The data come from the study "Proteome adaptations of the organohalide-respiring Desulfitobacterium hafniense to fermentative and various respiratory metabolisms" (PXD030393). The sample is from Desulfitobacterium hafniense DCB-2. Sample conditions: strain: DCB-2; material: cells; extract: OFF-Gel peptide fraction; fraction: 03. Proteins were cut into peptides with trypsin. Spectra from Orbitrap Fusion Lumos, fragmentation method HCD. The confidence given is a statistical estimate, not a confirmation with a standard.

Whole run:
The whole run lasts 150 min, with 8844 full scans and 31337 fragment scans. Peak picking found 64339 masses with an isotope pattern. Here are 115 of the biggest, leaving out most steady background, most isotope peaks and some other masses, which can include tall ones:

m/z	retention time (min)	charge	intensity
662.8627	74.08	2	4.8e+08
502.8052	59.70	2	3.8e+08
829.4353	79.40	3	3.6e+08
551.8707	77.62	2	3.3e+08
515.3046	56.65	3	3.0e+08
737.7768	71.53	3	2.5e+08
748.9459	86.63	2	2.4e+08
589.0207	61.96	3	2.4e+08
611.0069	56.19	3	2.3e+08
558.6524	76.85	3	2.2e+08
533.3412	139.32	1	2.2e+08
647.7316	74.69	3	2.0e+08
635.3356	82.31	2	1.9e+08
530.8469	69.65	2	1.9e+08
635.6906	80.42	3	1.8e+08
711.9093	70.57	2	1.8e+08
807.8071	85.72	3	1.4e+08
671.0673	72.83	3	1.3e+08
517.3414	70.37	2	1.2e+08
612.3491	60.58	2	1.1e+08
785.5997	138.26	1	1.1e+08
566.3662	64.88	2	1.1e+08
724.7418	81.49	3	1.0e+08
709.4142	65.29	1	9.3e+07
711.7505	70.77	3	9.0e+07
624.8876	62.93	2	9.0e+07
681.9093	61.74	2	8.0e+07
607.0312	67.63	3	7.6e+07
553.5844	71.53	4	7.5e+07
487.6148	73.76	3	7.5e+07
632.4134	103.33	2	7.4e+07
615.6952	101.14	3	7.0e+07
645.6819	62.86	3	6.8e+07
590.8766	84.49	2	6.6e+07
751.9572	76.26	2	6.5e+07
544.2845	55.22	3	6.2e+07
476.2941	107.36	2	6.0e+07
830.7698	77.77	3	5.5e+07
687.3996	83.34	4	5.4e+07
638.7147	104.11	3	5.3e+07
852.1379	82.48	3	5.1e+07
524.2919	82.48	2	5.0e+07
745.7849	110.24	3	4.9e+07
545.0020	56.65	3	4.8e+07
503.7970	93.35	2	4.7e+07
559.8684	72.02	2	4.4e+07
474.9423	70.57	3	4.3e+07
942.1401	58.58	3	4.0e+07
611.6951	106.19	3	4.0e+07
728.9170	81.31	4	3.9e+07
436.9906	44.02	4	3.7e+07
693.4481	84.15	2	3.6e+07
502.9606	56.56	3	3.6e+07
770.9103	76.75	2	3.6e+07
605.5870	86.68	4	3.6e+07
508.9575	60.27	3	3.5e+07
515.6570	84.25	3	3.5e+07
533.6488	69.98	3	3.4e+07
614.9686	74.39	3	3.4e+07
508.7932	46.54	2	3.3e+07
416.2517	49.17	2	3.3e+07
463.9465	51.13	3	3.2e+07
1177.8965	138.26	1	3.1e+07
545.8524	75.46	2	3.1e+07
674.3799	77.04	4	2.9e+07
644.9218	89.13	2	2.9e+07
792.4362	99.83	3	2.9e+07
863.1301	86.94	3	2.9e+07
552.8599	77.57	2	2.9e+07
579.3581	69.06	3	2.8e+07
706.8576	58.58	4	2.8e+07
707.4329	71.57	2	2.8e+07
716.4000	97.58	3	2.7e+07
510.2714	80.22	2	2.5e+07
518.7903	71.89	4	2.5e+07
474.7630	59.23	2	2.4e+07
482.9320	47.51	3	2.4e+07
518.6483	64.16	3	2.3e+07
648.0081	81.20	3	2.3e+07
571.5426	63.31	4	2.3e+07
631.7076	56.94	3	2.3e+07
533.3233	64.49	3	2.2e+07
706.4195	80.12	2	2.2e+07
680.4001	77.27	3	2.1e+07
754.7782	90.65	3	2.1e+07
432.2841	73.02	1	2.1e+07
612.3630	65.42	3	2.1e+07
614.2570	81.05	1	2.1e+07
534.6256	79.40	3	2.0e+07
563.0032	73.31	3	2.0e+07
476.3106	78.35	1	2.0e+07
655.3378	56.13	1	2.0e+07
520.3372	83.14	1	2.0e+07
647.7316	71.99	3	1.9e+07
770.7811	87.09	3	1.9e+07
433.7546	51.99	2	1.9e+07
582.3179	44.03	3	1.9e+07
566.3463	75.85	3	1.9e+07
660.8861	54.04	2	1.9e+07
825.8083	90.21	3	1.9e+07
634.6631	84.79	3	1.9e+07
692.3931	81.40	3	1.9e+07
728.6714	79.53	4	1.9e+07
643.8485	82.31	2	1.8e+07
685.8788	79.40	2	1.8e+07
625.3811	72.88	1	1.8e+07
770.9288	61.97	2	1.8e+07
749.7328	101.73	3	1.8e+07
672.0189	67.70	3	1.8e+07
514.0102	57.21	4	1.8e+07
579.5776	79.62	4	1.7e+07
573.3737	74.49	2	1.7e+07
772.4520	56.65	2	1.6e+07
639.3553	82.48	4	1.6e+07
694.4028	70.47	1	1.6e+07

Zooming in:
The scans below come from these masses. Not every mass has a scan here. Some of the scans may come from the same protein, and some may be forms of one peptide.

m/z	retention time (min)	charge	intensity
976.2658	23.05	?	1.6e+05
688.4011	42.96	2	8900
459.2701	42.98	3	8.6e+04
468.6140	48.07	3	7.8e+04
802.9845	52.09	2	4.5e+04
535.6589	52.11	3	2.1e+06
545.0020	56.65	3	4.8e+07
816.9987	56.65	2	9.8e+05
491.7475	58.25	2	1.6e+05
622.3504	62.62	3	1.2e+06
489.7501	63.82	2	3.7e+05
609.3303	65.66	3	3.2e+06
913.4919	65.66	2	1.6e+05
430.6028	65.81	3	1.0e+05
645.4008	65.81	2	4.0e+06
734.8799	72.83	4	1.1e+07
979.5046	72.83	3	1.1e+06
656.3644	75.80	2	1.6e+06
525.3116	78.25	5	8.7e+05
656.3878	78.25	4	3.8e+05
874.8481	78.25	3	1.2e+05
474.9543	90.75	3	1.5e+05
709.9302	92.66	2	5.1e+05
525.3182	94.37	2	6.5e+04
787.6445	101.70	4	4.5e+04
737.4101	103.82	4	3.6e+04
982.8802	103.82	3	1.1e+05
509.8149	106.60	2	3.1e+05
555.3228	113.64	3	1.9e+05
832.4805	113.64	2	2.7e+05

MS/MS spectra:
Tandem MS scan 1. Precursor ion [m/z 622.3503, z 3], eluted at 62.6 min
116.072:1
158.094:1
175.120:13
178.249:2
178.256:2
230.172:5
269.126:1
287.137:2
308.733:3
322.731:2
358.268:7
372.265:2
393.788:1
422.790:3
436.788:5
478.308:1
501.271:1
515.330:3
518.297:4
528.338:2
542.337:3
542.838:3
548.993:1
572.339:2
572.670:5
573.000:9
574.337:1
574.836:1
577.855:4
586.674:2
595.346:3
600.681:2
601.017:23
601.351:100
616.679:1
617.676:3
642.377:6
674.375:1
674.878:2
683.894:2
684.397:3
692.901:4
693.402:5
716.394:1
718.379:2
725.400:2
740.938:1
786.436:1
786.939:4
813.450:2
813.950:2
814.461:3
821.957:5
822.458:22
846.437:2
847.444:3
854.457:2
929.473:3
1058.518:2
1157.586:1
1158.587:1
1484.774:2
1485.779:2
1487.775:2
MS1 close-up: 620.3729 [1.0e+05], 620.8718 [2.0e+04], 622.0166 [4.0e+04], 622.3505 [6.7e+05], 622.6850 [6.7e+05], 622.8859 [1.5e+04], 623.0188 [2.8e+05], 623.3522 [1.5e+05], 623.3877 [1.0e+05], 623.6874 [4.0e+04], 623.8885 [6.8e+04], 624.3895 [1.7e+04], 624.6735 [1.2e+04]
Marked peaks: {"175.120": "y1", "518.297": "y4", "718.379": "y6", "846.437": "y7", "322.731": "b2++", "372.265": "b3++", "436.788": "b4++", "574.337": "b6++", "674.375": "b8++", "158.094": "y1-NH3", "287.137": "y2-NH3", "501.271": "y4-NH3", "929.473": "y8-CH4SO", "1058.518": "y9-CH4SO", "1157.586": "y10-CH4SO", "716.394": "b9-NH3++", "601.017": "prec-CH4SO+++", "616.679": "prec-NH3+++", "230.172": "whole tag", "574.836": "b6++ 13C", "674.878": "b8++ 13C", "1158.587": "y10-CH4SO 13C"}
Top hit: [+229.1629]-GK[+229.1629]VEM[+15.9949]QAETLER
Reliability: very likely, 90%
Source protein: Cyclic pyranopterin monophosphate synthase (moaC, B8FNT2)

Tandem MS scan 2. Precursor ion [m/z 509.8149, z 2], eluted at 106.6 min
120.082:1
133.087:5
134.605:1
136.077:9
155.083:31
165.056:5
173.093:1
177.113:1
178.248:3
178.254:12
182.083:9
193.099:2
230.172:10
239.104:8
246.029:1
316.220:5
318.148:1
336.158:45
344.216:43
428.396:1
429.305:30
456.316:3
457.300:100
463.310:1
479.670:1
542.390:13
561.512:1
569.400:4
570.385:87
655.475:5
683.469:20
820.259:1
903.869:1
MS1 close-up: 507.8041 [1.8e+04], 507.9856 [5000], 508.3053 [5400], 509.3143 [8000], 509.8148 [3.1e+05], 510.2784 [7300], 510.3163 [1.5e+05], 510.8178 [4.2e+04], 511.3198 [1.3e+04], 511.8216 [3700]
Marked peaks: {"182.083": "y1", "239.104": "y2", "336.158": "y3", "344.216": "b1", "457.300": "b2", "570.385": "b3", "683.469": "b4", "318.148": "y3-H2O", "316.220": "a1", "429.305": "a2", "542.390": "a3", "655.475": "a4", "155.083": "internal PG", "136.077": "imm Y", "230.172": "whole tag"}
Top hit: [+229.1629]-NLIIPGY
Reliability: near certain, 99%
Source protein: CO dehydrogenase/acetyl-CoA synthase delta subunit, TIM barrel (Dhaf_2796, B8FXA1)

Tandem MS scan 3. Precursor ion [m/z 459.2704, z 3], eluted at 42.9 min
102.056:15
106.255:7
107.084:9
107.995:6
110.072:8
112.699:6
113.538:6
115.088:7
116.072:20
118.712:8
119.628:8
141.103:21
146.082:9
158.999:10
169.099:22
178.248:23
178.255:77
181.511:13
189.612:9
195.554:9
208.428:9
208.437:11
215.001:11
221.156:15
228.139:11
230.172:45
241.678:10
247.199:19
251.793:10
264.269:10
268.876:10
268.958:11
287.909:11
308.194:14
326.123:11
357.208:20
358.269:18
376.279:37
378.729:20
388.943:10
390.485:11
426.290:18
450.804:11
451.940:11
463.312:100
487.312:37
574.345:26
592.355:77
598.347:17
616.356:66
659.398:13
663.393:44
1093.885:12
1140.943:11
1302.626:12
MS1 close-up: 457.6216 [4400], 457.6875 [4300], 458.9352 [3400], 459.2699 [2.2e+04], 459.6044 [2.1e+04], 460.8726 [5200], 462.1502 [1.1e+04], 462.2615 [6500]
Marked peaks: {"376.279": "y1", "463.312": "y2", "592.355": "y3", "663.393": "y4", "487.312": "b2", "616.356": "b3", "357.208": "b4++", "358.269": "y1-H2O", "574.345": "y3-H2O", "598.347": "b3-H2O", "102.056": "imm E", "230.172": "whole tag"}
Top hit: K[+229.1629]EEPAESK[+229.1629]
Reliability: very likely, 90%
Competing matches: [+229.1629]-KEEPAESK[+229.1629] [long shot, 5%]
Same sequence; the site is what is uncertain.
Source protein: Sec-independent protein translocase protein TatA (tatA, B8G0N0)

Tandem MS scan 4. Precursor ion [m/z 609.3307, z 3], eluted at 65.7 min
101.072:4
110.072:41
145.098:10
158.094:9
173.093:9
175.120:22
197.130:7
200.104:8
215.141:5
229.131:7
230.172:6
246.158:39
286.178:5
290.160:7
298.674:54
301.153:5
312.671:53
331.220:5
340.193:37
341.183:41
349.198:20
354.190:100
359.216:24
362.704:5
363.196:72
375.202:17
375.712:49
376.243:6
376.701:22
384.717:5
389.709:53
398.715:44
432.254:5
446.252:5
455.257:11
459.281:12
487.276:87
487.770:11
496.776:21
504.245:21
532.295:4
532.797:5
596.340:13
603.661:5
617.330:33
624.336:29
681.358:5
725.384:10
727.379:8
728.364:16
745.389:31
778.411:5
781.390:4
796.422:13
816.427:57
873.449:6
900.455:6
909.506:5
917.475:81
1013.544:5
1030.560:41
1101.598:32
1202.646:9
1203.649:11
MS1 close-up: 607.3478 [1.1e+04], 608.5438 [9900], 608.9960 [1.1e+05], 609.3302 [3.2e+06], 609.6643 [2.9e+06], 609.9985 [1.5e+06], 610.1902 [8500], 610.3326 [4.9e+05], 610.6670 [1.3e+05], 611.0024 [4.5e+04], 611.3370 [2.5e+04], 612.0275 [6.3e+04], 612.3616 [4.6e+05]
Marked peaks: {"175.120": "y1", "246.158": "y2", "375.202": "y3", "504.245": "y4", "617.330": "y5", "745.389": "y6", "816.427": "y7", "917.475": "y8", "1030.560": "y9", "1101.598": "y10", "1202.646": "y11", "359.216": "b1", "487.276": "b2", "624.336": "b3", "312.671": "b3++", "725.384": "b4", "363.196": "b4++", "796.422": "b5", "398.715": "b5++", "909.506": "b6", "455.257": "b6++", "158.094": "y1-NH3", "229.131": "y2-NH3", "727.379": "y6-H2O", "728.364": "y6-NH3", "900.455": "y8-NH3", "354.190": "b4-H2O++", "778.411": "b5-H2O", "389.709": "b5-H2O++", "446.252": "b6-H2O++", "496.776": "b7-H2O++", "532.295": "b8-H2O++", "331.220": "a1", "459.281": "a2", "596.340": "a3", "145.098": "internal TA-CO", "173.093": "internal TA", "197.130": "internal LT-H2O", "200.104": "internal AQ", "215.141": "internal LT", "286.178": "internal TAL", "301.153": "internal TAQ", "101.072": "imm Q", "110.072": "imm H", "230.172": "whole tag", "532.797": "b8-H2O++ 13C", "1203.649": "y11 13C"}
Top hit: [+229.1629]-EQHTALTAQLEEAR
Reliability: near certain, 99%
Source protein: DUF881 domain-containing protein (Dhaf_0148, B8FZD3)

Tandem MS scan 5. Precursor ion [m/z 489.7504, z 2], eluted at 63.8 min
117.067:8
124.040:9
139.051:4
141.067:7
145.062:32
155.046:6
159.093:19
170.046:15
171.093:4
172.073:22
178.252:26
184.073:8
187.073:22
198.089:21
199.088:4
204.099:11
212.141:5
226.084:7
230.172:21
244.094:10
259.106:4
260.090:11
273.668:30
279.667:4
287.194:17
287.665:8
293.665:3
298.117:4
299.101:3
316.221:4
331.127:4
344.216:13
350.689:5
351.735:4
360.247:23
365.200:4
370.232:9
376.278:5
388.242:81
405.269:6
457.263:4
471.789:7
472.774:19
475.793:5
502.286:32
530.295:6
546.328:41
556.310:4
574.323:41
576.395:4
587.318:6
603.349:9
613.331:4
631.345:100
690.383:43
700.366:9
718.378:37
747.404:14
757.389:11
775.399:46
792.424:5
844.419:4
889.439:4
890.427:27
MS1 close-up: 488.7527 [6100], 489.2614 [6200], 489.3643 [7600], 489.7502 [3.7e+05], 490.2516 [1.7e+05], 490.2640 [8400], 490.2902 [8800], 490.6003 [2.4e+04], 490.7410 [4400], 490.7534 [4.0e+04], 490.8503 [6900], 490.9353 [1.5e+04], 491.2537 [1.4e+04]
Marked peaks: {"204.099": "y2", "287.194": "b1", "388.242": "b2", "574.323": "b3", "631.345": "b4", "718.378": "b5", "775.399": "b6", "889.439": "b7", "187.073": "y2-NH3", "244.094": "y3-NH3", "331.127": "y4-NH3", "370.232": "b2-H2O", "556.310": "b3-H2O", "613.331": "b4-H2O", "700.366": "b5-H2O", "757.389": "b6-H2O", "360.247": "a2", "546.328": "a3", "603.349": "a4", "690.383": "a5", "747.404": "a6", "117.067": "internal GS-CO", "145.062": "internal GS", "172.073": "internal GN", "259.106": "internal SGN", "159.093": "imm W", "230.172": "whole tag"}
Top hit: [+229.1629]-GTWGSGNA
Reliability: near certain, 99%
Source protein: Nitroreductase (Dhaf_0372, B8G1R6)

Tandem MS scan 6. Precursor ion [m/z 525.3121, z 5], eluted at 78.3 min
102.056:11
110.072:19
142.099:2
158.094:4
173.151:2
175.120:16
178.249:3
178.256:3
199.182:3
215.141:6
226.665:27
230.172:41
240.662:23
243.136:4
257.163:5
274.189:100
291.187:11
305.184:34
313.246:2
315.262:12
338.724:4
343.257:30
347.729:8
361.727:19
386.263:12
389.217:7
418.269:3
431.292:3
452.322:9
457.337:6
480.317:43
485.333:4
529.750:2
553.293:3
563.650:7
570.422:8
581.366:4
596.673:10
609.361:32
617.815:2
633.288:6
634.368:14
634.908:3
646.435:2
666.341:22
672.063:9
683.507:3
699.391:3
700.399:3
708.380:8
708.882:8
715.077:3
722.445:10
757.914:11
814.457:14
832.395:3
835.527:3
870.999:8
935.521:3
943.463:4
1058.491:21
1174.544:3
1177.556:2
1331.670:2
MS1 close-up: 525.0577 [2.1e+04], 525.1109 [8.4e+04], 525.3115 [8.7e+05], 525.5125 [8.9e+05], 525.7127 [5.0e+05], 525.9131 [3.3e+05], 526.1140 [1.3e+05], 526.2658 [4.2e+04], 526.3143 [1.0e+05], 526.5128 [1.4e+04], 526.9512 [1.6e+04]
Marked peaks: {"175.120": "y1", "274.189": "y2", "389.217": "y3", "633.288": "y5", "553.293": "y7++", "617.815": "y8++", "1331.670": "y9", "666.341": "y9++", "563.650": "y10+++", "596.673": "y11+++", "634.368": "y12+++", "672.063": "y13+++", "715.077": "y14+++", "343.257": "b1", "480.317": "b2", "240.662": "b2++", "609.361": "b3", "305.184": "b3++", "722.445": "b4", "361.727": "b4++", "835.527": "b5", "418.269": "b5++", "646.435": "b7++", "431.292": "b7+++", "158.094": "y1-NH3", "257.163": "y2-NH3", "315.262": "a1", "452.322": "a2", "581.366": "a3", "215.141": "internal EL-CO", "243.136": "internal EL", "457.337": "internal VK[+229.1629]", "570.422": "internal LVK[+229.1629]", "683.507": "internal LLVK[+229.1629]", "699.391": "internal PEK[+229.1629]D", "943.463": "internal PEK[+229.1629]DED", "102.056": "imm E", "110.072": "imm H", "230.172": "whole tag"}
Top hit: [+229.1629]-LHELLVK[+229.1629]PEK[+229.1629]DEDDVR
Reliability: near certain, 99%
Source protein: Polyprenyl synthetase (Dhaf_3361, B8G2M9)

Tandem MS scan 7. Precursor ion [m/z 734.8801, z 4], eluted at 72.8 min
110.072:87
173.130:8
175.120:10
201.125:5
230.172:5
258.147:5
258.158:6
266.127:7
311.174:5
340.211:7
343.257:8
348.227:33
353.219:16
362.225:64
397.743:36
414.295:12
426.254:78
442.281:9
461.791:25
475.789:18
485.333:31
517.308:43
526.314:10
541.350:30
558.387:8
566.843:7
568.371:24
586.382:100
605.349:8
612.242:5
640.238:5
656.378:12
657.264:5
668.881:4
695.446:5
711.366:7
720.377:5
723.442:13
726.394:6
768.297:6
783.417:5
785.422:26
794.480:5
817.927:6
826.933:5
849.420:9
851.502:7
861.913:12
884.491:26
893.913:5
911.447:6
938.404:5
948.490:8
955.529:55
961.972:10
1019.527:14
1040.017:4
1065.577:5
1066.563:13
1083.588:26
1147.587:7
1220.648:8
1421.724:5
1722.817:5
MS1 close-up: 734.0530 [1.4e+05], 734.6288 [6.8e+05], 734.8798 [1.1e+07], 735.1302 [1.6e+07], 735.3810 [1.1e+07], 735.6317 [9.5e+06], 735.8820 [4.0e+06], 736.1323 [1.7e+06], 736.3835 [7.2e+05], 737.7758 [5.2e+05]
Marked peaks: {"175.120": "y1", "605.349": "y5", "720.377": "y6", "849.420": "y7", "948.490": "y8", "1019.527": "y9", "1147.587": "y10", "893.913": "y17++", "343.257": "b1", "414.295": "b2", "485.333": "b3", "586.382": "b4", "723.442": "b5", "362.225": "b5++", "794.480": "b6", "397.743": "b6++", "851.502": "b7", "426.254": "b7++", "475.789": "b8++", "526.314": "b9++", "668.881": "b12++", "726.394": "b13++", "783.417": "b15++", "826.933": "b16++", "258.158": "y2-CH4SO", "442.281": "y4-CH4SO", "541.350": "y5-CH4SO", "656.378": "y6-CH4SO", "785.422": "y7-CH4SO", "884.491": "y8-CH4SO", "955.529": "y9-CH4SO", "1083.588": "y10-CH4SO", "1220.648": "y11-CH4SO", "1421.724": "y14-CH4SO", "1722.817": "y17-CH4SO", "861.913": "y17-CH4SO++", "568.371": "b4-H2O", "353.219": "b5-H2O++", "517.308": "b9-H2O++", "566.843": "b10-H2O++", "817.927": "b16-H2O++", "558.387": "a4", "695.446": "a5", "173.130": "internal VT-CO", "201.125": "internal VT", "258.147": "internal GVT", "266.127": "internal HQ", "110.072": "imm H", "230.172": "whole tag"}
Top hit: [+229.1629]-IAATHAGVTVGEDGGSHQAVEDVAIM[+15.9949]R
Reliability: near certain, 99%
Source protein: Transketolase central region (Dhaf_4744, B8FYY7)

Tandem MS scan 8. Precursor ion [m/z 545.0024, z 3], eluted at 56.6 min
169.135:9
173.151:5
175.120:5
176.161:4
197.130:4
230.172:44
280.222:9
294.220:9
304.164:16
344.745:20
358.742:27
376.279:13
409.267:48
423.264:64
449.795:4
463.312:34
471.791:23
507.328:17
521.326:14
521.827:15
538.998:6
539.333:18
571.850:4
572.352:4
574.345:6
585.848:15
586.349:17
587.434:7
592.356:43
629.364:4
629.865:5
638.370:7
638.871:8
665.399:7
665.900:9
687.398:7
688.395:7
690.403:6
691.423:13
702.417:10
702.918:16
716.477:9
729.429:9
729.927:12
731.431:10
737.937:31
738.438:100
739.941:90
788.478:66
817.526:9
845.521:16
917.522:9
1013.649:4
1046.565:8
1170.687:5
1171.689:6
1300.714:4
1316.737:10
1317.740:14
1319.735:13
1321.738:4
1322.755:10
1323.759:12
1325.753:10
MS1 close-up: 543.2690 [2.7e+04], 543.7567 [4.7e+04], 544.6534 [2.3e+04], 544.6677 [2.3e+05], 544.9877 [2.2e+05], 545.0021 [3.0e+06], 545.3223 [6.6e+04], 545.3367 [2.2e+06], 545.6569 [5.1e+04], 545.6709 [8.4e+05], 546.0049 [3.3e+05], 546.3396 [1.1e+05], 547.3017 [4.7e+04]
Marked peaks: {"376.279": "y1", "463.312": "y2", "592.356": "y3", "691.423": "y4", "788.478": "y5", "917.522": "y6", "1046.565": "y7", "587.434": "b1", "294.220": "b1++", "716.477": "b2", "358.742": "b2++", "845.521": "b3", "423.264": "b3++", "471.791": "b4++", "521.326": "b5++", "1170.687": "b6", "585.848": "b6++", "629.364": "b7++", "574.345": "y3-H2O", "817.526": "a3", "538.998": "prec-H2O+++", "230.172": "whole tag", "521.827": "b5++ 13C", "586.349": "b6++ 13C", "629.865": "b7++ 13C", "1171.689": "b6 13C"}
Top hit: [+229.1629]-K[+229.1629]EEPVESK[+229.1629]
Reliability: near certain, 99%
Source protein: Sec-independent protein translocase protein TatA (tatA, B8G0N0)

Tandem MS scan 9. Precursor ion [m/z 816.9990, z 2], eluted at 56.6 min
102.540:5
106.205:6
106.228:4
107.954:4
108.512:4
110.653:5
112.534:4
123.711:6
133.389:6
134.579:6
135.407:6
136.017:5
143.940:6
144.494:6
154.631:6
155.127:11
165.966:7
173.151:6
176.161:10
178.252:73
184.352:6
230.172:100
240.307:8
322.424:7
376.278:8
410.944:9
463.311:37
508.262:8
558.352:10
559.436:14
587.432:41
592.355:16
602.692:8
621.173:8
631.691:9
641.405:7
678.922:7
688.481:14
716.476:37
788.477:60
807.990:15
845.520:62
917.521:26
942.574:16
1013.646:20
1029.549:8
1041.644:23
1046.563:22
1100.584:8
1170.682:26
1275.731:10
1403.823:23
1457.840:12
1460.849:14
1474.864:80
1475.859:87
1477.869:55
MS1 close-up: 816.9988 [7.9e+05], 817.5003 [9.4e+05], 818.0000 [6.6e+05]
Same neutral mass as scan 8, in a different charge state and at about the same time. The peaks in common include that scan's b3, b6, y1, y2, y3, y5, y6 and y7.
Marked peaks: {"376.278": "y1", "463.311": "y2", "592.355": "y3", "788.477": "y5", "917.521": "y6", "1046.563": "y7", "587.432": "b1", "716.476": "b2", "845.520": "b3", "942.574": "b4", "1041.644": "b5", "1170.682": "b6", "559.436": "a1", "688.481": "a2", "1013.646": "a5", "807.990": "prec-H2O++", "230.172": "whole tag"}
Top hit: [+229.1629]-K[+229.1629]EEPVESK[+229.1629]
Reliability: near certain, 99%
Source protein: Sec-independent protein translocase protein TatA (tatA, B8G0N0)

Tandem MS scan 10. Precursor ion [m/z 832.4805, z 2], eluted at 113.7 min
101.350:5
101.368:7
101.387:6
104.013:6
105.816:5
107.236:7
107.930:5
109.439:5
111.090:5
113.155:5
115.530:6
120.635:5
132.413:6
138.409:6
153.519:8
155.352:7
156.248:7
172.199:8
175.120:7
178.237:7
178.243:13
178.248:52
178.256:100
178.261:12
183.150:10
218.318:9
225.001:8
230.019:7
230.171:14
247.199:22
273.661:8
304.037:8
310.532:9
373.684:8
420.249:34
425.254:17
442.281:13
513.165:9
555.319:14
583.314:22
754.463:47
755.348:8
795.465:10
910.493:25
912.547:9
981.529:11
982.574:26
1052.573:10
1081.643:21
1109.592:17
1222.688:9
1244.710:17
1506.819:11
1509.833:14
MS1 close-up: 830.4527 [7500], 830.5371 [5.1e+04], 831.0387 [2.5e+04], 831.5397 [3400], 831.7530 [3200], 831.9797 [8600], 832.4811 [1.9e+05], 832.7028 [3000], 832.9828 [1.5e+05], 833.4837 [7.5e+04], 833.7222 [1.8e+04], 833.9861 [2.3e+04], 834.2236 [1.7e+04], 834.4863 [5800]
Marked peaks: {"175.120": "y1", "442.281": "y4", "754.463": "y8", "982.574": "y10", "1081.643": "y11", "1244.710": "y12", "420.249": "b1", "583.314": "b2", "795.465": "b4", "910.493": "b5", "981.529": "b6", "1052.573": "b7", "1109.592": "b8", "1222.688": "b9", "425.254": "y4-NH3", "555.319": "a2", "230.171": "whole tag"}
Top hit: [+229.1629]-W[+3.9949]YVIDAAGLPLGR
Reliability: very likely, 90%
Source protein: Large ribosomal subunit protein uL13 (rplM, B8FW04)

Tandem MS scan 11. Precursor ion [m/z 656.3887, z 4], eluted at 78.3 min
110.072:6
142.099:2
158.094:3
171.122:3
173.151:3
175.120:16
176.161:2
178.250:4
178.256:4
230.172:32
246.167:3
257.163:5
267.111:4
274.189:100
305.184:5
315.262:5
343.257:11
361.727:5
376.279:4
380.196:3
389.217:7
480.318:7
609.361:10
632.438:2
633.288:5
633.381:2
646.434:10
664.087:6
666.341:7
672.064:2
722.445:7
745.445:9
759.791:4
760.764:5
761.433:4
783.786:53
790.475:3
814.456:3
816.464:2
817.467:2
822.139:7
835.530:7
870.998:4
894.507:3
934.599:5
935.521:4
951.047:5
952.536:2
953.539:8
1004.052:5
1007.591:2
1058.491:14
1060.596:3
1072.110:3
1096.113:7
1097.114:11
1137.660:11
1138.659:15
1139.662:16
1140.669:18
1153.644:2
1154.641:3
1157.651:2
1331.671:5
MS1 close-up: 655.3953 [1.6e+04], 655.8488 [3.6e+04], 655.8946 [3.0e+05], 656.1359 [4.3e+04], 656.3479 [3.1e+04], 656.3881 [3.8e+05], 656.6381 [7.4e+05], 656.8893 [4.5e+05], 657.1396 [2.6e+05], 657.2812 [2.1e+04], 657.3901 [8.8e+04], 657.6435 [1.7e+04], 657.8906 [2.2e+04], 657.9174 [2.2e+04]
Same neutral mass as scan 6, in a different charge state and at about the same time. Recurring here: scan 6's b7++, y1, y2, y3, y5, y9, y9++ and y13+++.
Marked peaks: {"175.120": "y1", "274.189": "y2", "389.217": "y3", "633.288": "y5", "1331.671": "y9", "666.341": "y9++", "894.507": "y11++", "951.047": "y12++", "1007.591": "y13++", "672.064": "y13+++", "1072.110": "y14++", "760.764": "y15+++", "343.257": "b1", "480.318": "b2", "609.361": "b3", "305.184": "b3++", "722.445": "b4", "361.727": "b4++", "835.530": "b5", "934.599": "b6", "646.434": "b7++", "664.087": "b11+++", "745.445": "b13+++", "783.786": "b14+++", "158.094": "y1-NH3", "257.163": "y2-NH3", "315.262": "a1", "267.111": "internal HE", "380.196": "internal HEL", "110.072": "imm H", "230.172": "whole tag"}
Top hit: [+229.1629]-LHELLVK[+229.1629]PEK[+229.1629]DEDDVR
Reliability: near certain, 99%
Source protein: Polyprenyl synthetase (Dhaf_3361, B8G2M9)

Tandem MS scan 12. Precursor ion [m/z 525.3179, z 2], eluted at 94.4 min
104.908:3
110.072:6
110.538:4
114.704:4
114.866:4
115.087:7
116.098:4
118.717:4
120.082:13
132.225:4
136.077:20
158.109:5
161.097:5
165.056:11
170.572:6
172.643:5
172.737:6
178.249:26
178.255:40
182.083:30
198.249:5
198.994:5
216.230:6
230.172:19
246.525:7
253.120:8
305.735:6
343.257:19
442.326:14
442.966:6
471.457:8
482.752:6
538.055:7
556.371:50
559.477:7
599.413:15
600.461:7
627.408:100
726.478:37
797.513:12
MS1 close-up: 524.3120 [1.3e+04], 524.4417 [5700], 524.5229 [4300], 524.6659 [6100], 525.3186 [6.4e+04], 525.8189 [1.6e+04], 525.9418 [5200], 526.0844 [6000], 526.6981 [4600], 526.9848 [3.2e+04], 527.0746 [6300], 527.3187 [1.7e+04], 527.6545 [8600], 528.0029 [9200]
Marked peaks: {"182.083": "y1", "253.120": "y2", "343.257": "b1", "442.326": "b2", "556.371": "b3", "627.408": "b4", "726.478": "b5", "797.513": "b6", "599.413": "a4", "136.077": "imm Y", "230.172": "whole tag"}
Top hit: [+229.1629]-IVNAVAAY
Reliability: near certain, 99%
Source protein: Type III pantothenate kinase (coaX, B8FZE5)

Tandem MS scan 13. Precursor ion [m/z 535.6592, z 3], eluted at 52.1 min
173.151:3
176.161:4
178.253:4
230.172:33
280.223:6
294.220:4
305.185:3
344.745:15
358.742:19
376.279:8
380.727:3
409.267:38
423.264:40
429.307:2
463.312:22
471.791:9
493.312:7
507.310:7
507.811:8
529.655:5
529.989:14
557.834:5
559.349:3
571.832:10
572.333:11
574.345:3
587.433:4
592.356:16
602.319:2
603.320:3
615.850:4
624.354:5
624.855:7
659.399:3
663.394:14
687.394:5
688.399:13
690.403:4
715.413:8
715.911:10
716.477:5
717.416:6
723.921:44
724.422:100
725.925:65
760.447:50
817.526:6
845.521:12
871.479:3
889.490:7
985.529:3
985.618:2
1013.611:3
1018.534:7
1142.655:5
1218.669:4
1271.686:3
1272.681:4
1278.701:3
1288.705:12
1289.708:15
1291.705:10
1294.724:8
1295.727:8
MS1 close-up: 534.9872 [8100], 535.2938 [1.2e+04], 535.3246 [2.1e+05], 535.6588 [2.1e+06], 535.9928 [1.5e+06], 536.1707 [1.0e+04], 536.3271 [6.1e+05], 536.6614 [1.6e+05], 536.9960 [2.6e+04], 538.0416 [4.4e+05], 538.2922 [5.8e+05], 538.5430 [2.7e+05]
Compared with scan 3, the neutral mass is about 229.17 Da heavier. Shared peaks include scan 3's y1, y2, y3 and y4. Moved by the same mass, divided by the ion's charge: that scan's b2 to 716.477, b3 to 845.521, b4++ to 471.791.
Marked peaks: {"376.279": "y1", "463.312": "y2", "592.356": "y3", "663.394": "y4", "760.447": "y5", "380.727": "y5++", "889.490": "y6", "1018.534": "y7", "587.433": "b1", "294.220": "b1++", "716.477": "b2", "358.742": "b2++", "845.521": "b3", "423.264": "b3++", "471.791": "b4++", "1013.611": "b5", "507.310": "b5++", "1142.655": "b6", "571.832": "b6++", "574.345": "y3-H2O", "871.479": "y6-H2O", "817.526": "a3", "985.618": "a5", "529.655": "prec-H2O+++", "230.172": "whole tag", "507.811": "b5++ 13C", "572.333": "b6++ 13C"}
Top hit: [+229.1629]-K[+229.1629]EEPAESK[+229.1629]
Reliability: near certain, 99%
Source protein: Sec-independent protein translocase protein TatA (tatA, B8G0N0)

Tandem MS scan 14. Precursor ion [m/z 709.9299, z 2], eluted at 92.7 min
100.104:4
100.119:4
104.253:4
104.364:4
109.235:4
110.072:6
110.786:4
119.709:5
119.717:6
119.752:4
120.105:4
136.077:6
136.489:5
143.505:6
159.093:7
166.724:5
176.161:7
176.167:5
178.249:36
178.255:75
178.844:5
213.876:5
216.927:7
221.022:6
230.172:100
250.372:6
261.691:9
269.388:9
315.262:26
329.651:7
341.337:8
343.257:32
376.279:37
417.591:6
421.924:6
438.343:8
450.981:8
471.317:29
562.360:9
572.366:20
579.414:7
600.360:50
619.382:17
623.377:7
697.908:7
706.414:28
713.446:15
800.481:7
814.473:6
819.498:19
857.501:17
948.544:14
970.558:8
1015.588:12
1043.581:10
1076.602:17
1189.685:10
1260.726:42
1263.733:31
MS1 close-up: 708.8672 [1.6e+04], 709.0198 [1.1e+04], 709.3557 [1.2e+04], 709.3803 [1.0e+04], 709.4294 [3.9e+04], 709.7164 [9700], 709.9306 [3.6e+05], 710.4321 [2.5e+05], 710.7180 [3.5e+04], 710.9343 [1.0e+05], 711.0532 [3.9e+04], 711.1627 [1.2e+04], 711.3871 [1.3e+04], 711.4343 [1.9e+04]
Marked peaks: {"376.279": "y1", "562.360": "y2", "619.382": "y3", "706.414": "y4", "819.498": "y5", "948.544": "y6", "1076.602": "y7", "343.257": "b1", "471.317": "b2", "600.360": "b3", "713.446": "b4", "800.481": "b5", "857.501": "b6", "1043.581": "b7", "315.262": "a1", "572.366": "a3", "1015.588": "a7", "159.093": "imm W", "230.172": "whole tag"}
Top hit: [+229.1629]-LQEISGWK[+229.1629]
Reliability: near certain, 99%
Source protein: CO dehydrogenase/acetyl-CoA synthase delta subunit, TIM barrel (Dhaf_2796, B8FXA1)

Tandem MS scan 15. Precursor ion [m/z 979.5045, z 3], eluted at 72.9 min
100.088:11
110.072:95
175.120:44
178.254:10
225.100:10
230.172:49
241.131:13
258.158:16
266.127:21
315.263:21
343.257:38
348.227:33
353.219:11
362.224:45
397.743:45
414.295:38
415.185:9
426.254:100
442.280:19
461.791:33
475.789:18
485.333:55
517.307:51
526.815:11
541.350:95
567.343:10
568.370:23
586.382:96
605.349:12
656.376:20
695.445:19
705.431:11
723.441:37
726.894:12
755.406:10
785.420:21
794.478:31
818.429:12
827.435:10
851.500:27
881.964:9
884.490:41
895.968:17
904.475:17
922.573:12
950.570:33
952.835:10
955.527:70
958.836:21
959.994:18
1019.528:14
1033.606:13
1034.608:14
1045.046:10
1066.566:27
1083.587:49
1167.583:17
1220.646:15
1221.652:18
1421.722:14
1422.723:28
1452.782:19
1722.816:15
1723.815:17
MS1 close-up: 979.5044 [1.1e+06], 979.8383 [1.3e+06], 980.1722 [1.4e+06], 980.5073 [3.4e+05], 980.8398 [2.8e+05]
The same neutral mass as scan 7, in a different charge state and at about the same time. Shared peaks include that scan's b6, b6++, b7, b7++, b8++, y1, y5 and y9.
Marked peaks: {"175.120": "y1", "605.349": "y5", "1019.528": "y9", "343.257": "b1", "414.295": "b2", "485.333": "b3", "586.382": "b4", "723.441": "b5", "362.224": "b5++", "794.478": "b6", "397.743": "b6++", "851.500": "b7", "426.254": "b7++", "950.570": "b8", "475.789": "b8++", "258.158": "y2-CH4SO", "442.280": "y4-CH4SO", "541.350": "y5-CH4SO", "656.376": "y6-CH4SO", "785.420": "y7-CH4SO", "884.490": "y8-CH4SO", "955.527": "y9-CH4SO", "1083.587": "y10-CH4SO", "1220.646": "y11-CH4SO", "1421.722": "y14-CH4SO", "1722.816": "y17-CH4SO", "568.370": "b4-H2O", "705.431": "b5-H2O", "353.219": "b5-H2O++", "1033.606": "b9-H2O", "517.307": "b9-H2O++", "315.263": "a1", "695.445": "a5", "922.573": "a8", "225.100": "internal SH", "266.127": "internal HQ", "415.185": "internal AVED", "110.072": "imm H", "230.172": "whole tag", "1034.608": "b9-H2O 13C", "1221.652": "y11-CH4SO 13C", "1723.815": "y17-CH4SO 13C"}
Top hit: [+229.1629]-IAATHAGVTVGEDGGSHQAVEDVAIM[+15.9949]R
Reliability: very likely, 90%
Source protein: Transketolase central region (Dhaf_4744, B8FYY7)

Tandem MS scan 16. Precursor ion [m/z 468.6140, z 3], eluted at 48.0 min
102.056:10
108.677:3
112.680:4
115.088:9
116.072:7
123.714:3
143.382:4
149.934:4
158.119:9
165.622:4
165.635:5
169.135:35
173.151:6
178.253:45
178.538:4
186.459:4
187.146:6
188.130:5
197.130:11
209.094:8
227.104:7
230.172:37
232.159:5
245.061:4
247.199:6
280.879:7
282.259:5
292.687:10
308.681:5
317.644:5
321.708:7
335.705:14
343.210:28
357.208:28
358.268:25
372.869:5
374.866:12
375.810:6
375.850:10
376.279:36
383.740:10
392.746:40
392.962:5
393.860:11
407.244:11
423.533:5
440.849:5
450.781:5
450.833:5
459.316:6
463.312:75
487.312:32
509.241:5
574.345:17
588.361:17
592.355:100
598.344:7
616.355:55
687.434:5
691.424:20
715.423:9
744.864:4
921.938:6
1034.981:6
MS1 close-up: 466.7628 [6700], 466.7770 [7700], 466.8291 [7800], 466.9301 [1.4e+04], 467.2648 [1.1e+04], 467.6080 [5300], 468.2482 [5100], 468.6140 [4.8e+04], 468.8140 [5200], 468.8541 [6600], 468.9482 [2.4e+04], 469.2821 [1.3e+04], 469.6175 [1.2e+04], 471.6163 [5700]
Compared with scan 9, this peptide measures about 229.16 Da lighter. Recurring here: scan 9's y1, y2 and y3. Shifted by that mass: that scan's b2 to 487.312, b3 to 616.355.
Marked peaks: {"376.279": "y1", "463.312": "y2", "232.159": "y2++", "592.355": "y3", "691.424": "y4", "487.312": "b2", "616.355": "b3", "308.681": "b3++", "357.208": "b4++", "358.268": "y1-H2O", "574.345": "y3-H2O", "598.344": "b3-H2O", "459.316": "a2", "588.361": "a3", "169.135": "internal PV-CO", "197.130": "internal PV", "209.094": "internal EP-H2O", "227.104": "internal EP", "102.056": "imm E", "230.172": "whole tag"}
Top hit: K[+229.1629]EEPVESK[+229.1629]
Reliability: likely, 80%
Competing matches: [+229.1629]-KEEPVESK[+229.1629] [long shot, 10%]
Same sequence; the site is what is uncertain.
Source protein: Sec-independent protein translocase protein TatA (tatA, B8G0N0)

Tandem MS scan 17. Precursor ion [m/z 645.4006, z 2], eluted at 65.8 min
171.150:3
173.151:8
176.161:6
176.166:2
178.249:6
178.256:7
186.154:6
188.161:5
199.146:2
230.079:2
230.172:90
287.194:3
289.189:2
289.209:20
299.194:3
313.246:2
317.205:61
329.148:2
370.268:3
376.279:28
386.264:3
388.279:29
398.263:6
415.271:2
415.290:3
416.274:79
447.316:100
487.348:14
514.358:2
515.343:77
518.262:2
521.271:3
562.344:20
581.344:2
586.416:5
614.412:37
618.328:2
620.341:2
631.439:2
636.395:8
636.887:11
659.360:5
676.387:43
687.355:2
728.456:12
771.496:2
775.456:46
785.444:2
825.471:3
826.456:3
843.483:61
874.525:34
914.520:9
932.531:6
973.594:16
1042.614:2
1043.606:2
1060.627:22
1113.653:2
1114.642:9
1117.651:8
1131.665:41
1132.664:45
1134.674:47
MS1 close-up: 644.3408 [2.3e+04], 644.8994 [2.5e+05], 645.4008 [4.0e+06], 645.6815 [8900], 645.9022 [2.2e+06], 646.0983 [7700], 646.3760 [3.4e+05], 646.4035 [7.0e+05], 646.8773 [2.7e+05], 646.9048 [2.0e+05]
Marked peaks: {"376.279": "y1", "447.316": "y2", "562.344": "y3", "676.387": "y4", "775.456": "y5", "874.525": "y6", "973.594": "y7", "317.205": "b1", "416.274": "b2", "515.343": "b3", "614.412": "b4", "728.456": "b5", "843.483": "b6", "914.520": "b7", "659.360": "y4-NH3", "398.263": "b2-H2O", "825.471": "b6-H2O", "826.456": "b6-NH3", "289.209": "a1", "388.279": "a2", "487.348": "a3", "586.416": "a4", "636.395": "prec-H2O++", "636.887": "prec-NH3++", "171.150": "internal VV-CO", "199.146": "internal VV", "230.079": "internal ND", "329.148": "internal VND", "230.172": "whole tag"}
Top hit: [+229.1629]-SVVVNDAK[+229.1629]
Reliability: near certain, 99%
Source protein: Sulfite reductase, dissimilatory-type beta subunit (Dhaf_0253, B8G0Q2)

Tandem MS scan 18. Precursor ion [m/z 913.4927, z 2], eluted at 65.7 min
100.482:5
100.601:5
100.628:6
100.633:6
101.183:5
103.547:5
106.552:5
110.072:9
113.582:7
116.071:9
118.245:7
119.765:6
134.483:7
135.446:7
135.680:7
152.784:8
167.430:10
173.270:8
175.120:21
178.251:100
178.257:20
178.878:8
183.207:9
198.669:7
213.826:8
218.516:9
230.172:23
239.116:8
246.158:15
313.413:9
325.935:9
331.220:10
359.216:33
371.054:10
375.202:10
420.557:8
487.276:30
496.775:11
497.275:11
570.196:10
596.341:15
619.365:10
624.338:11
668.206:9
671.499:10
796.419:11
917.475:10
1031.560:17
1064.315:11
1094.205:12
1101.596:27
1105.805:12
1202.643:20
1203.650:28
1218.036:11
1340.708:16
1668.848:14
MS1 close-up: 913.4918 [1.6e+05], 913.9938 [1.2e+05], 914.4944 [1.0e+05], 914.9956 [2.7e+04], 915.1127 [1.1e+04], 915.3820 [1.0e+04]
Same neutral mass as scan 4, in a different charge state and at about the same time. Shared peaks include that scan's b3, b5, y1, y2, y3, y8, y10 and y11.
Marked peaks: {"175.120": "y1", "246.158": "y2", "375.202": "y3", "917.475": "y8", "1101.596": "y10", "1202.643": "y11", "359.216": "b1", "487.276": "b2", "624.338": "b3", "796.419": "b5", "496.775": "b7-H2O++", "331.220": "a1", "596.341": "a3", "110.072": "imm H", "230.172": "whole tag", "497.275": "b7-H2O++ 13C", "1203.650": "y11 13C"}
Top hit: [+229.1629]-EQHTALTAQLEEAR
Reliability: near certain, 99%
Source protein: DUF881 domain-containing protein (Dhaf_0148, B8FZD3)

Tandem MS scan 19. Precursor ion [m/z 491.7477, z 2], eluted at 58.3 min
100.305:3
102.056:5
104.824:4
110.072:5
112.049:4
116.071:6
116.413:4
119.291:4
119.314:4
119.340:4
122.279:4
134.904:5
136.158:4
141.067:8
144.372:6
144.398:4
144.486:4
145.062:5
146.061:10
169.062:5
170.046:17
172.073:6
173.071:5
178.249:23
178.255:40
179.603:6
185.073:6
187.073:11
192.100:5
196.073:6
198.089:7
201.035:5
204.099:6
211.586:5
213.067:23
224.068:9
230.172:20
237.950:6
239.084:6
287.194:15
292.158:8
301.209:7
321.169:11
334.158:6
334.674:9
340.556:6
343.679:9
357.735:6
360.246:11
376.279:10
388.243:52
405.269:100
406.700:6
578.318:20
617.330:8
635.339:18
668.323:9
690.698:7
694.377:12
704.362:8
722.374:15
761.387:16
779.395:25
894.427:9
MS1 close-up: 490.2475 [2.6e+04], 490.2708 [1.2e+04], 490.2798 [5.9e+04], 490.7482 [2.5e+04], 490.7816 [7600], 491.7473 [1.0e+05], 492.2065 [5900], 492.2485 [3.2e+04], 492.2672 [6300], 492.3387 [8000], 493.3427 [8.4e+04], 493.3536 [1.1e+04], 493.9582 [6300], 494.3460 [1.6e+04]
Against scan 5, the neutral mass is about 3.99 Da heavier. Shared peaks include scan 5's b1, b2 and y2. Moved by the same mass: that scan's b3 to 578.318, b4 to 635.339, b5 to 722.374, b6 to 779.395.
Marked peaks: {"204.099": "y2", "287.194": "b1", "388.243": "b2", "578.318": "b3", "635.339": "b4", "722.374": "b5", "779.395": "b6", "187.073": "y2-NH3", "617.330": "b4-H2O", "704.362": "b5-H2O", "761.387": "b6-H2O", "360.246": "a2", "694.377": "a5", "230.172": "whole tag"}
Top hit: [+229.1629]-GTW[+3.9949]GSGNA
Reliability: very likely, 90%
Source protein: Nitroreductase (Dhaf_0372, B8G1R6)

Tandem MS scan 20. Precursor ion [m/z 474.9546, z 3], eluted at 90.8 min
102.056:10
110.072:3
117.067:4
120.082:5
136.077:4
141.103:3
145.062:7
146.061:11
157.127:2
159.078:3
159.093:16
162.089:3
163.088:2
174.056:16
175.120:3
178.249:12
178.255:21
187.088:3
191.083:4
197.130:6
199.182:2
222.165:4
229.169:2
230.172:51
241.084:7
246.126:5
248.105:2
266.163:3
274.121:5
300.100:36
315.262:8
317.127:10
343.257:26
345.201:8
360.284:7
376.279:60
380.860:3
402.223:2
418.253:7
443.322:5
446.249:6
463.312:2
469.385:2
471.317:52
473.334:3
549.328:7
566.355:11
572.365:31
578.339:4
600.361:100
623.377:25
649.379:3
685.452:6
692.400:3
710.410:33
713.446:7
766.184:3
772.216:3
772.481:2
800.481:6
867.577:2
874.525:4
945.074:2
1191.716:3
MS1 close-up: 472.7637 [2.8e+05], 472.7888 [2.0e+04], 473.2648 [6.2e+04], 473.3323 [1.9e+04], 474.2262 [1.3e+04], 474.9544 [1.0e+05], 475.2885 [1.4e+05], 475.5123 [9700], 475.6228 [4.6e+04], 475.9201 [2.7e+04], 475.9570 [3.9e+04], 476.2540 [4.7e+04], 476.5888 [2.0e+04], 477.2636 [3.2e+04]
Against scan 14, the neutral mass is about 4.00 Da heavier. Recurring here: that scan's b1, b2, b3, b4, b5 and y1. Moved by the same mass: scan 14's y2 to 566.355, y3 to 623.377, y4 to 710.410.
Marked peaks: {"376.279": "y1", "566.355": "y2", "623.377": "y3", "710.410": "y4", "343.257": "b1", "471.317": "b2", "600.361": "b3", "713.446": "b4", "800.481": "b5", "549.328": "y2-NH3", "692.400": "y4-H2O", "315.262": "a1", "443.322": "a2", "572.365": "a3", "685.452": "a4", "772.481": "a5", "117.067": "internal SG-CO", "145.062": "internal SG", "248.105": "internal GW[+3.9949]", "102.056": "imm E", "159.093": "imm W", "230.172": "whole tag"}
Top hit: [+229.1629]-LQEISGW[+3.9949]K[+229.1629]
Reliability: very likely, 90%
Source protein: CO dehydrogenase/acetyl-CoA synthase delta subunit, TIM barrel (Dhaf_2796, B8FXA1)

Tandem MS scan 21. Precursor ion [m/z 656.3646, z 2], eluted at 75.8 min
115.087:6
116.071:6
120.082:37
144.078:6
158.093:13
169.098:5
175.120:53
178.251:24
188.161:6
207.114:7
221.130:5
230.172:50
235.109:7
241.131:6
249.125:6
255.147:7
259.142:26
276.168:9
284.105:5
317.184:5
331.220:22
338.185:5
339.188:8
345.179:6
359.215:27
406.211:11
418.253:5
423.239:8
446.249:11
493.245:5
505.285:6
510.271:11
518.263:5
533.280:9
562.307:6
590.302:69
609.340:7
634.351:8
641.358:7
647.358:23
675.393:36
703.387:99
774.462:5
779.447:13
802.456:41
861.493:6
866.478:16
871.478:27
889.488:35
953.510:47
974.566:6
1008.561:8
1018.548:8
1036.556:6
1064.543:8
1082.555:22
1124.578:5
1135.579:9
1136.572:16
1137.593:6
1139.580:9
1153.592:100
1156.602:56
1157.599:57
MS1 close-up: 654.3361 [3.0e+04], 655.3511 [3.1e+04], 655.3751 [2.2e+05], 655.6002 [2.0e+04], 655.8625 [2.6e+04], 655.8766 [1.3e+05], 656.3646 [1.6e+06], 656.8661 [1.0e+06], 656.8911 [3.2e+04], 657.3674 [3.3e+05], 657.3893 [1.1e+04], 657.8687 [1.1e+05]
Marked peaks: {"175.120": "y1", "276.168": "y2", "423.239": "y3", "510.271": "y4", "609.340": "y5", "779.447": "y7", "866.478": "y8", "953.510": "y9", "359.215": "b1", "446.249": "b2", "533.280": "b3", "590.302": "b4", "703.387": "b5", "802.456": "b6", "889.488": "b7", "1036.556": "b8", "158.093": "y1-NH3", "259.142": "y2-NH3", "406.211": "y3-NH3", "493.245": "y4-NH3", "871.478": "b7-H2O", "1018.548": "b8-H2O", "331.220": "a1", "418.253": "a2", "505.285": "a3", "562.307": "a4", "675.393": "a5", "774.462": "a6", "861.493": "a7", "1008.561": "a8", "647.358": "prec-H2O++", "207.114": "internal SF-CO", "221.130": "internal FT-CO", "235.109": "internal SF", "249.125": "internal FT", "345.179": "internal SSGI", "120.082": "imm F", "230.172": "whole tag"}
Top hit: [+229.1629]-ESSGIVSFTR
Reliability: near certain, 99%
Source protein: CO dehydrogenase/acetyl-CoA synthase delta subunit, TIM barrel (Dhaf_2796, B8FXA1)

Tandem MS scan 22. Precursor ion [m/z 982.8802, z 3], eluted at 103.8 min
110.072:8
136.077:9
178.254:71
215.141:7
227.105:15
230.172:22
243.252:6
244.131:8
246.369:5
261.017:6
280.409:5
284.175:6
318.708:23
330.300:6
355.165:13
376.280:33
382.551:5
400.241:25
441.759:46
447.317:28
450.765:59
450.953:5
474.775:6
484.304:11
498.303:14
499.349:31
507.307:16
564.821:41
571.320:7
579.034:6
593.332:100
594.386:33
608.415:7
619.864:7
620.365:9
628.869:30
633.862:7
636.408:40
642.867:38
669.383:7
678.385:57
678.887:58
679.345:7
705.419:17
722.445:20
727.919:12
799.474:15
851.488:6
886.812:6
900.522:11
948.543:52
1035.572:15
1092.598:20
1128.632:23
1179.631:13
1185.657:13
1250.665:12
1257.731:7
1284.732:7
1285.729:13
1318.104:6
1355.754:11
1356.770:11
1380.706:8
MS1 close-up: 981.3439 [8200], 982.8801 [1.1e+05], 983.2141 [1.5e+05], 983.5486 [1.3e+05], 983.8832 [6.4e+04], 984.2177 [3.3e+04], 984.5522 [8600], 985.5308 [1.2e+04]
Marked peaks: {"376.280": "y1", "447.317": "y2", "594.386": "y3", "722.445": "y4", "851.488": "y5", "948.543": "y6", "474.775": "y6++", "1035.572": "y7", "1092.598": "y8", "1179.631": "y9", "1250.665": "y10", "499.349": "b3", "636.408": "b4", "318.708": "b4++", "799.474": "b5", "400.241": "b5++", "900.522": "b6", "450.765": "b6++", "507.307": "b7++", "1128.632": "b8", "564.821": "b8++", "1185.657": "b9", "593.332": "b9++", "1284.732": "b10", "642.867": "b10++", "1355.754": "b11", "678.385": "b11++", "727.919": "b12++", "705.419": "y4-NH3", "441.759": "b6-H2O++", "498.303": "b7-H2O++", "633.862": "b10-H2O++", "669.383": "b11-H2O++", "608.415": "a4", "215.141": "internal TI", "227.105": "internal PE", "355.165": "internal PEQ", "110.072": "imm H", "136.077": "imm Y", "230.172": "whole tag", "678.887": "b11++ 13C"}
Top hit: [+229.1629]-VGLHYTIDGVAVIEASGSPEQFAK[+229.1629]
Reliability: near certain, 99%
Source protein: CO dehydrogenase/acetyl-CoA synthase delta subunit, TIM barrel (Dhaf_2796, B8FXA1)

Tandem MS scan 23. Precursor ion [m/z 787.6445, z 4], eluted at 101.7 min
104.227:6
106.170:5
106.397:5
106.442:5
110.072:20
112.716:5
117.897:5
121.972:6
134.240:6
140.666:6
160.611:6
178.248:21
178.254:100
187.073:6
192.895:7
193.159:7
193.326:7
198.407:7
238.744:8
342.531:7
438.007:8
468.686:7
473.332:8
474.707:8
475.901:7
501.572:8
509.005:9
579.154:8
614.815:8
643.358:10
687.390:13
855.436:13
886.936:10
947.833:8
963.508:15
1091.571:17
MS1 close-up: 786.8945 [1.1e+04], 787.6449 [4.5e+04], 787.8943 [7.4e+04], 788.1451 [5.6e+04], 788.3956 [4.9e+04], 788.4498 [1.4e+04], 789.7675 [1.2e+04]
Marked peaks: none made
Top hit: unknown

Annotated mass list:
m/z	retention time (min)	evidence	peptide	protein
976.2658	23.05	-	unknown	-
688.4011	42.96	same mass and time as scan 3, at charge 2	K[+229.1629]EEPAESK[+229.1629] (site uncertain)	tatA
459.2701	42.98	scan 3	K[+229.1629]EEPAESK[+229.1629] (site uncertain)	tatA
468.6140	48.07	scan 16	K[+229.1629]EEPVESK[+229.1629] (site uncertain)	tatA
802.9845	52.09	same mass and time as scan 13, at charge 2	[+229.1629]-K[+229.1629]EEPAESK[+229.1629]	tatA
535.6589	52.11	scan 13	[+229.1629]-K[+229.1629]EEPAESK[+229.1629]	tatA
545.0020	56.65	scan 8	[+229.1629]-K[+229.1629]EEPVESK[+229.1629]	tatA
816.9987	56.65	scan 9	[+229.1629]-K[+229.1629]EEPVESK[+229.1629]	tatA
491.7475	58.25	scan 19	[+229.1629]-GTW[+3.9949]GSGNA	Nitroreductase (B8G1R6)
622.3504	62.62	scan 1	[+229.1629]-GK[+229.1629]VEM[+15.9949]QAETLER	moaC
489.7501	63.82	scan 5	[+229.1629]-GTWGSGNA	Nitroreductase (B8G1R6)
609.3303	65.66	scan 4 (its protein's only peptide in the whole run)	[+229.1629]-EQHTALTAQLEEAR	DUF881 domain-containing protein (B8FZD3) (rests on one peptide)
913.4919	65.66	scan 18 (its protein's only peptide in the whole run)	[+229.1629]-EQHTALTAQLEEAR	DUF881 domain-containing protein (B8FZD3) (rests on one peptide)
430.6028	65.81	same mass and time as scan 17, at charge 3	[+229.1629]-SVVVNDAK[+229.1629]	Sulfite reductase, dissimilatory-type beta subunit (B8G0Q2)
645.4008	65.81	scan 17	[+229.1629]-SVVVNDAK[+229.1629]	Sulfite reductase, dissimilatory-type beta subunit (B8G0Q2)
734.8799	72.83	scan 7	[+229.1629]-IAATHAGVTVGEDGGSHQAVEDVAIM[+15.9949]R	Transketolase central region (B8FYY7)
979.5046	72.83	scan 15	[+229.1629]-IAATHAGVTVGEDGGSHQAVEDVAIM[+15.9949]R	Transketolase central region (B8FYY7)
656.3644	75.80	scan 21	[+229.1629]-ESSGIVSFTR	CO dehydrogenase/acetyl-CoA synthase delta subunit, TIM barrel (B8FXA1)
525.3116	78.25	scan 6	[+229.1629]-LHELLVK[+229.1629]PEK[+229.1629]DEDDVR	Polyprenyl synthetase (B8G2M9)
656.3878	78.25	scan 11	[+229.1629]-LHELLVK[+229.1629]PEK[+229.1629]DEDDVR	Polyprenyl synthetase (B8G2M9)
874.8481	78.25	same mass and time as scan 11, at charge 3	[+229.1629]-LHELLVK[+229.1629]PEK[+229.1629]DEDDVR	Polyprenyl synthetase (B8G2M9)
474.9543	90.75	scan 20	[+229.1629]-LQEISGW[+3.9949]K[+229.1629]	CO dehydrogenase/acetyl-CoA synthase delta subunit, TIM barrel (B8FXA1)
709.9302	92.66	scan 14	[+229.1629]-LQEISGWK[+229.1629]	CO dehydrogenase/acetyl-CoA synthase delta subunit, TIM barrel (B8FXA1)
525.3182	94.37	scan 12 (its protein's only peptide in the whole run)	[+229.1629]-IVNAVAAY	coaX (rests on one peptide)
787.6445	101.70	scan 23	unknown	-
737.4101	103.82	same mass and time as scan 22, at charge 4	[+229.1629]-VGLHYTIDGVAVIEASGSPEQFAK[+229.1629]	CO dehydrogenase/acetyl-CoA synthase delta subunit, TIM barrel (B8FXA1)
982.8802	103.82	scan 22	[+229.1629]-VGLHYTIDGVAVIEASGSPEQFAK[+229.1629]	CO dehydrogenase/acetyl-CoA synthase delta subunit, TIM barrel (B8FXA1)
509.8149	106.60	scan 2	[+229.1629]-NLIIPGY	CO dehydrogenase/acetyl-CoA synthase delta subunit, TIM barrel (B8FXA1)
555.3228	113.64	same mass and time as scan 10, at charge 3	[+229.1629]-W[+3.9949]YVIDAAGLPLGR	rplM
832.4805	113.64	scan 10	[+229.1629]-W[+3.9949]YVIDAAGLPLGR	rplM

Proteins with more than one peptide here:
- Scans 2, 14, 20, 21 and 22: 4 peptides of CO dehydrogenase/acetyl-CoA synthase delta subunit, TIM barrel (Dhaf_2796, B8FXA1). These scans cover residues 119-142, 401-407, 415-422 and 429-438 of its 440 residues.
- Scans 3, 8, 9, 13 and 16: 2 peptides of Sec-independent protein translocase protein TatA (tatA, B8G0N0). These scans cover residues 65-80 of its 81 residues.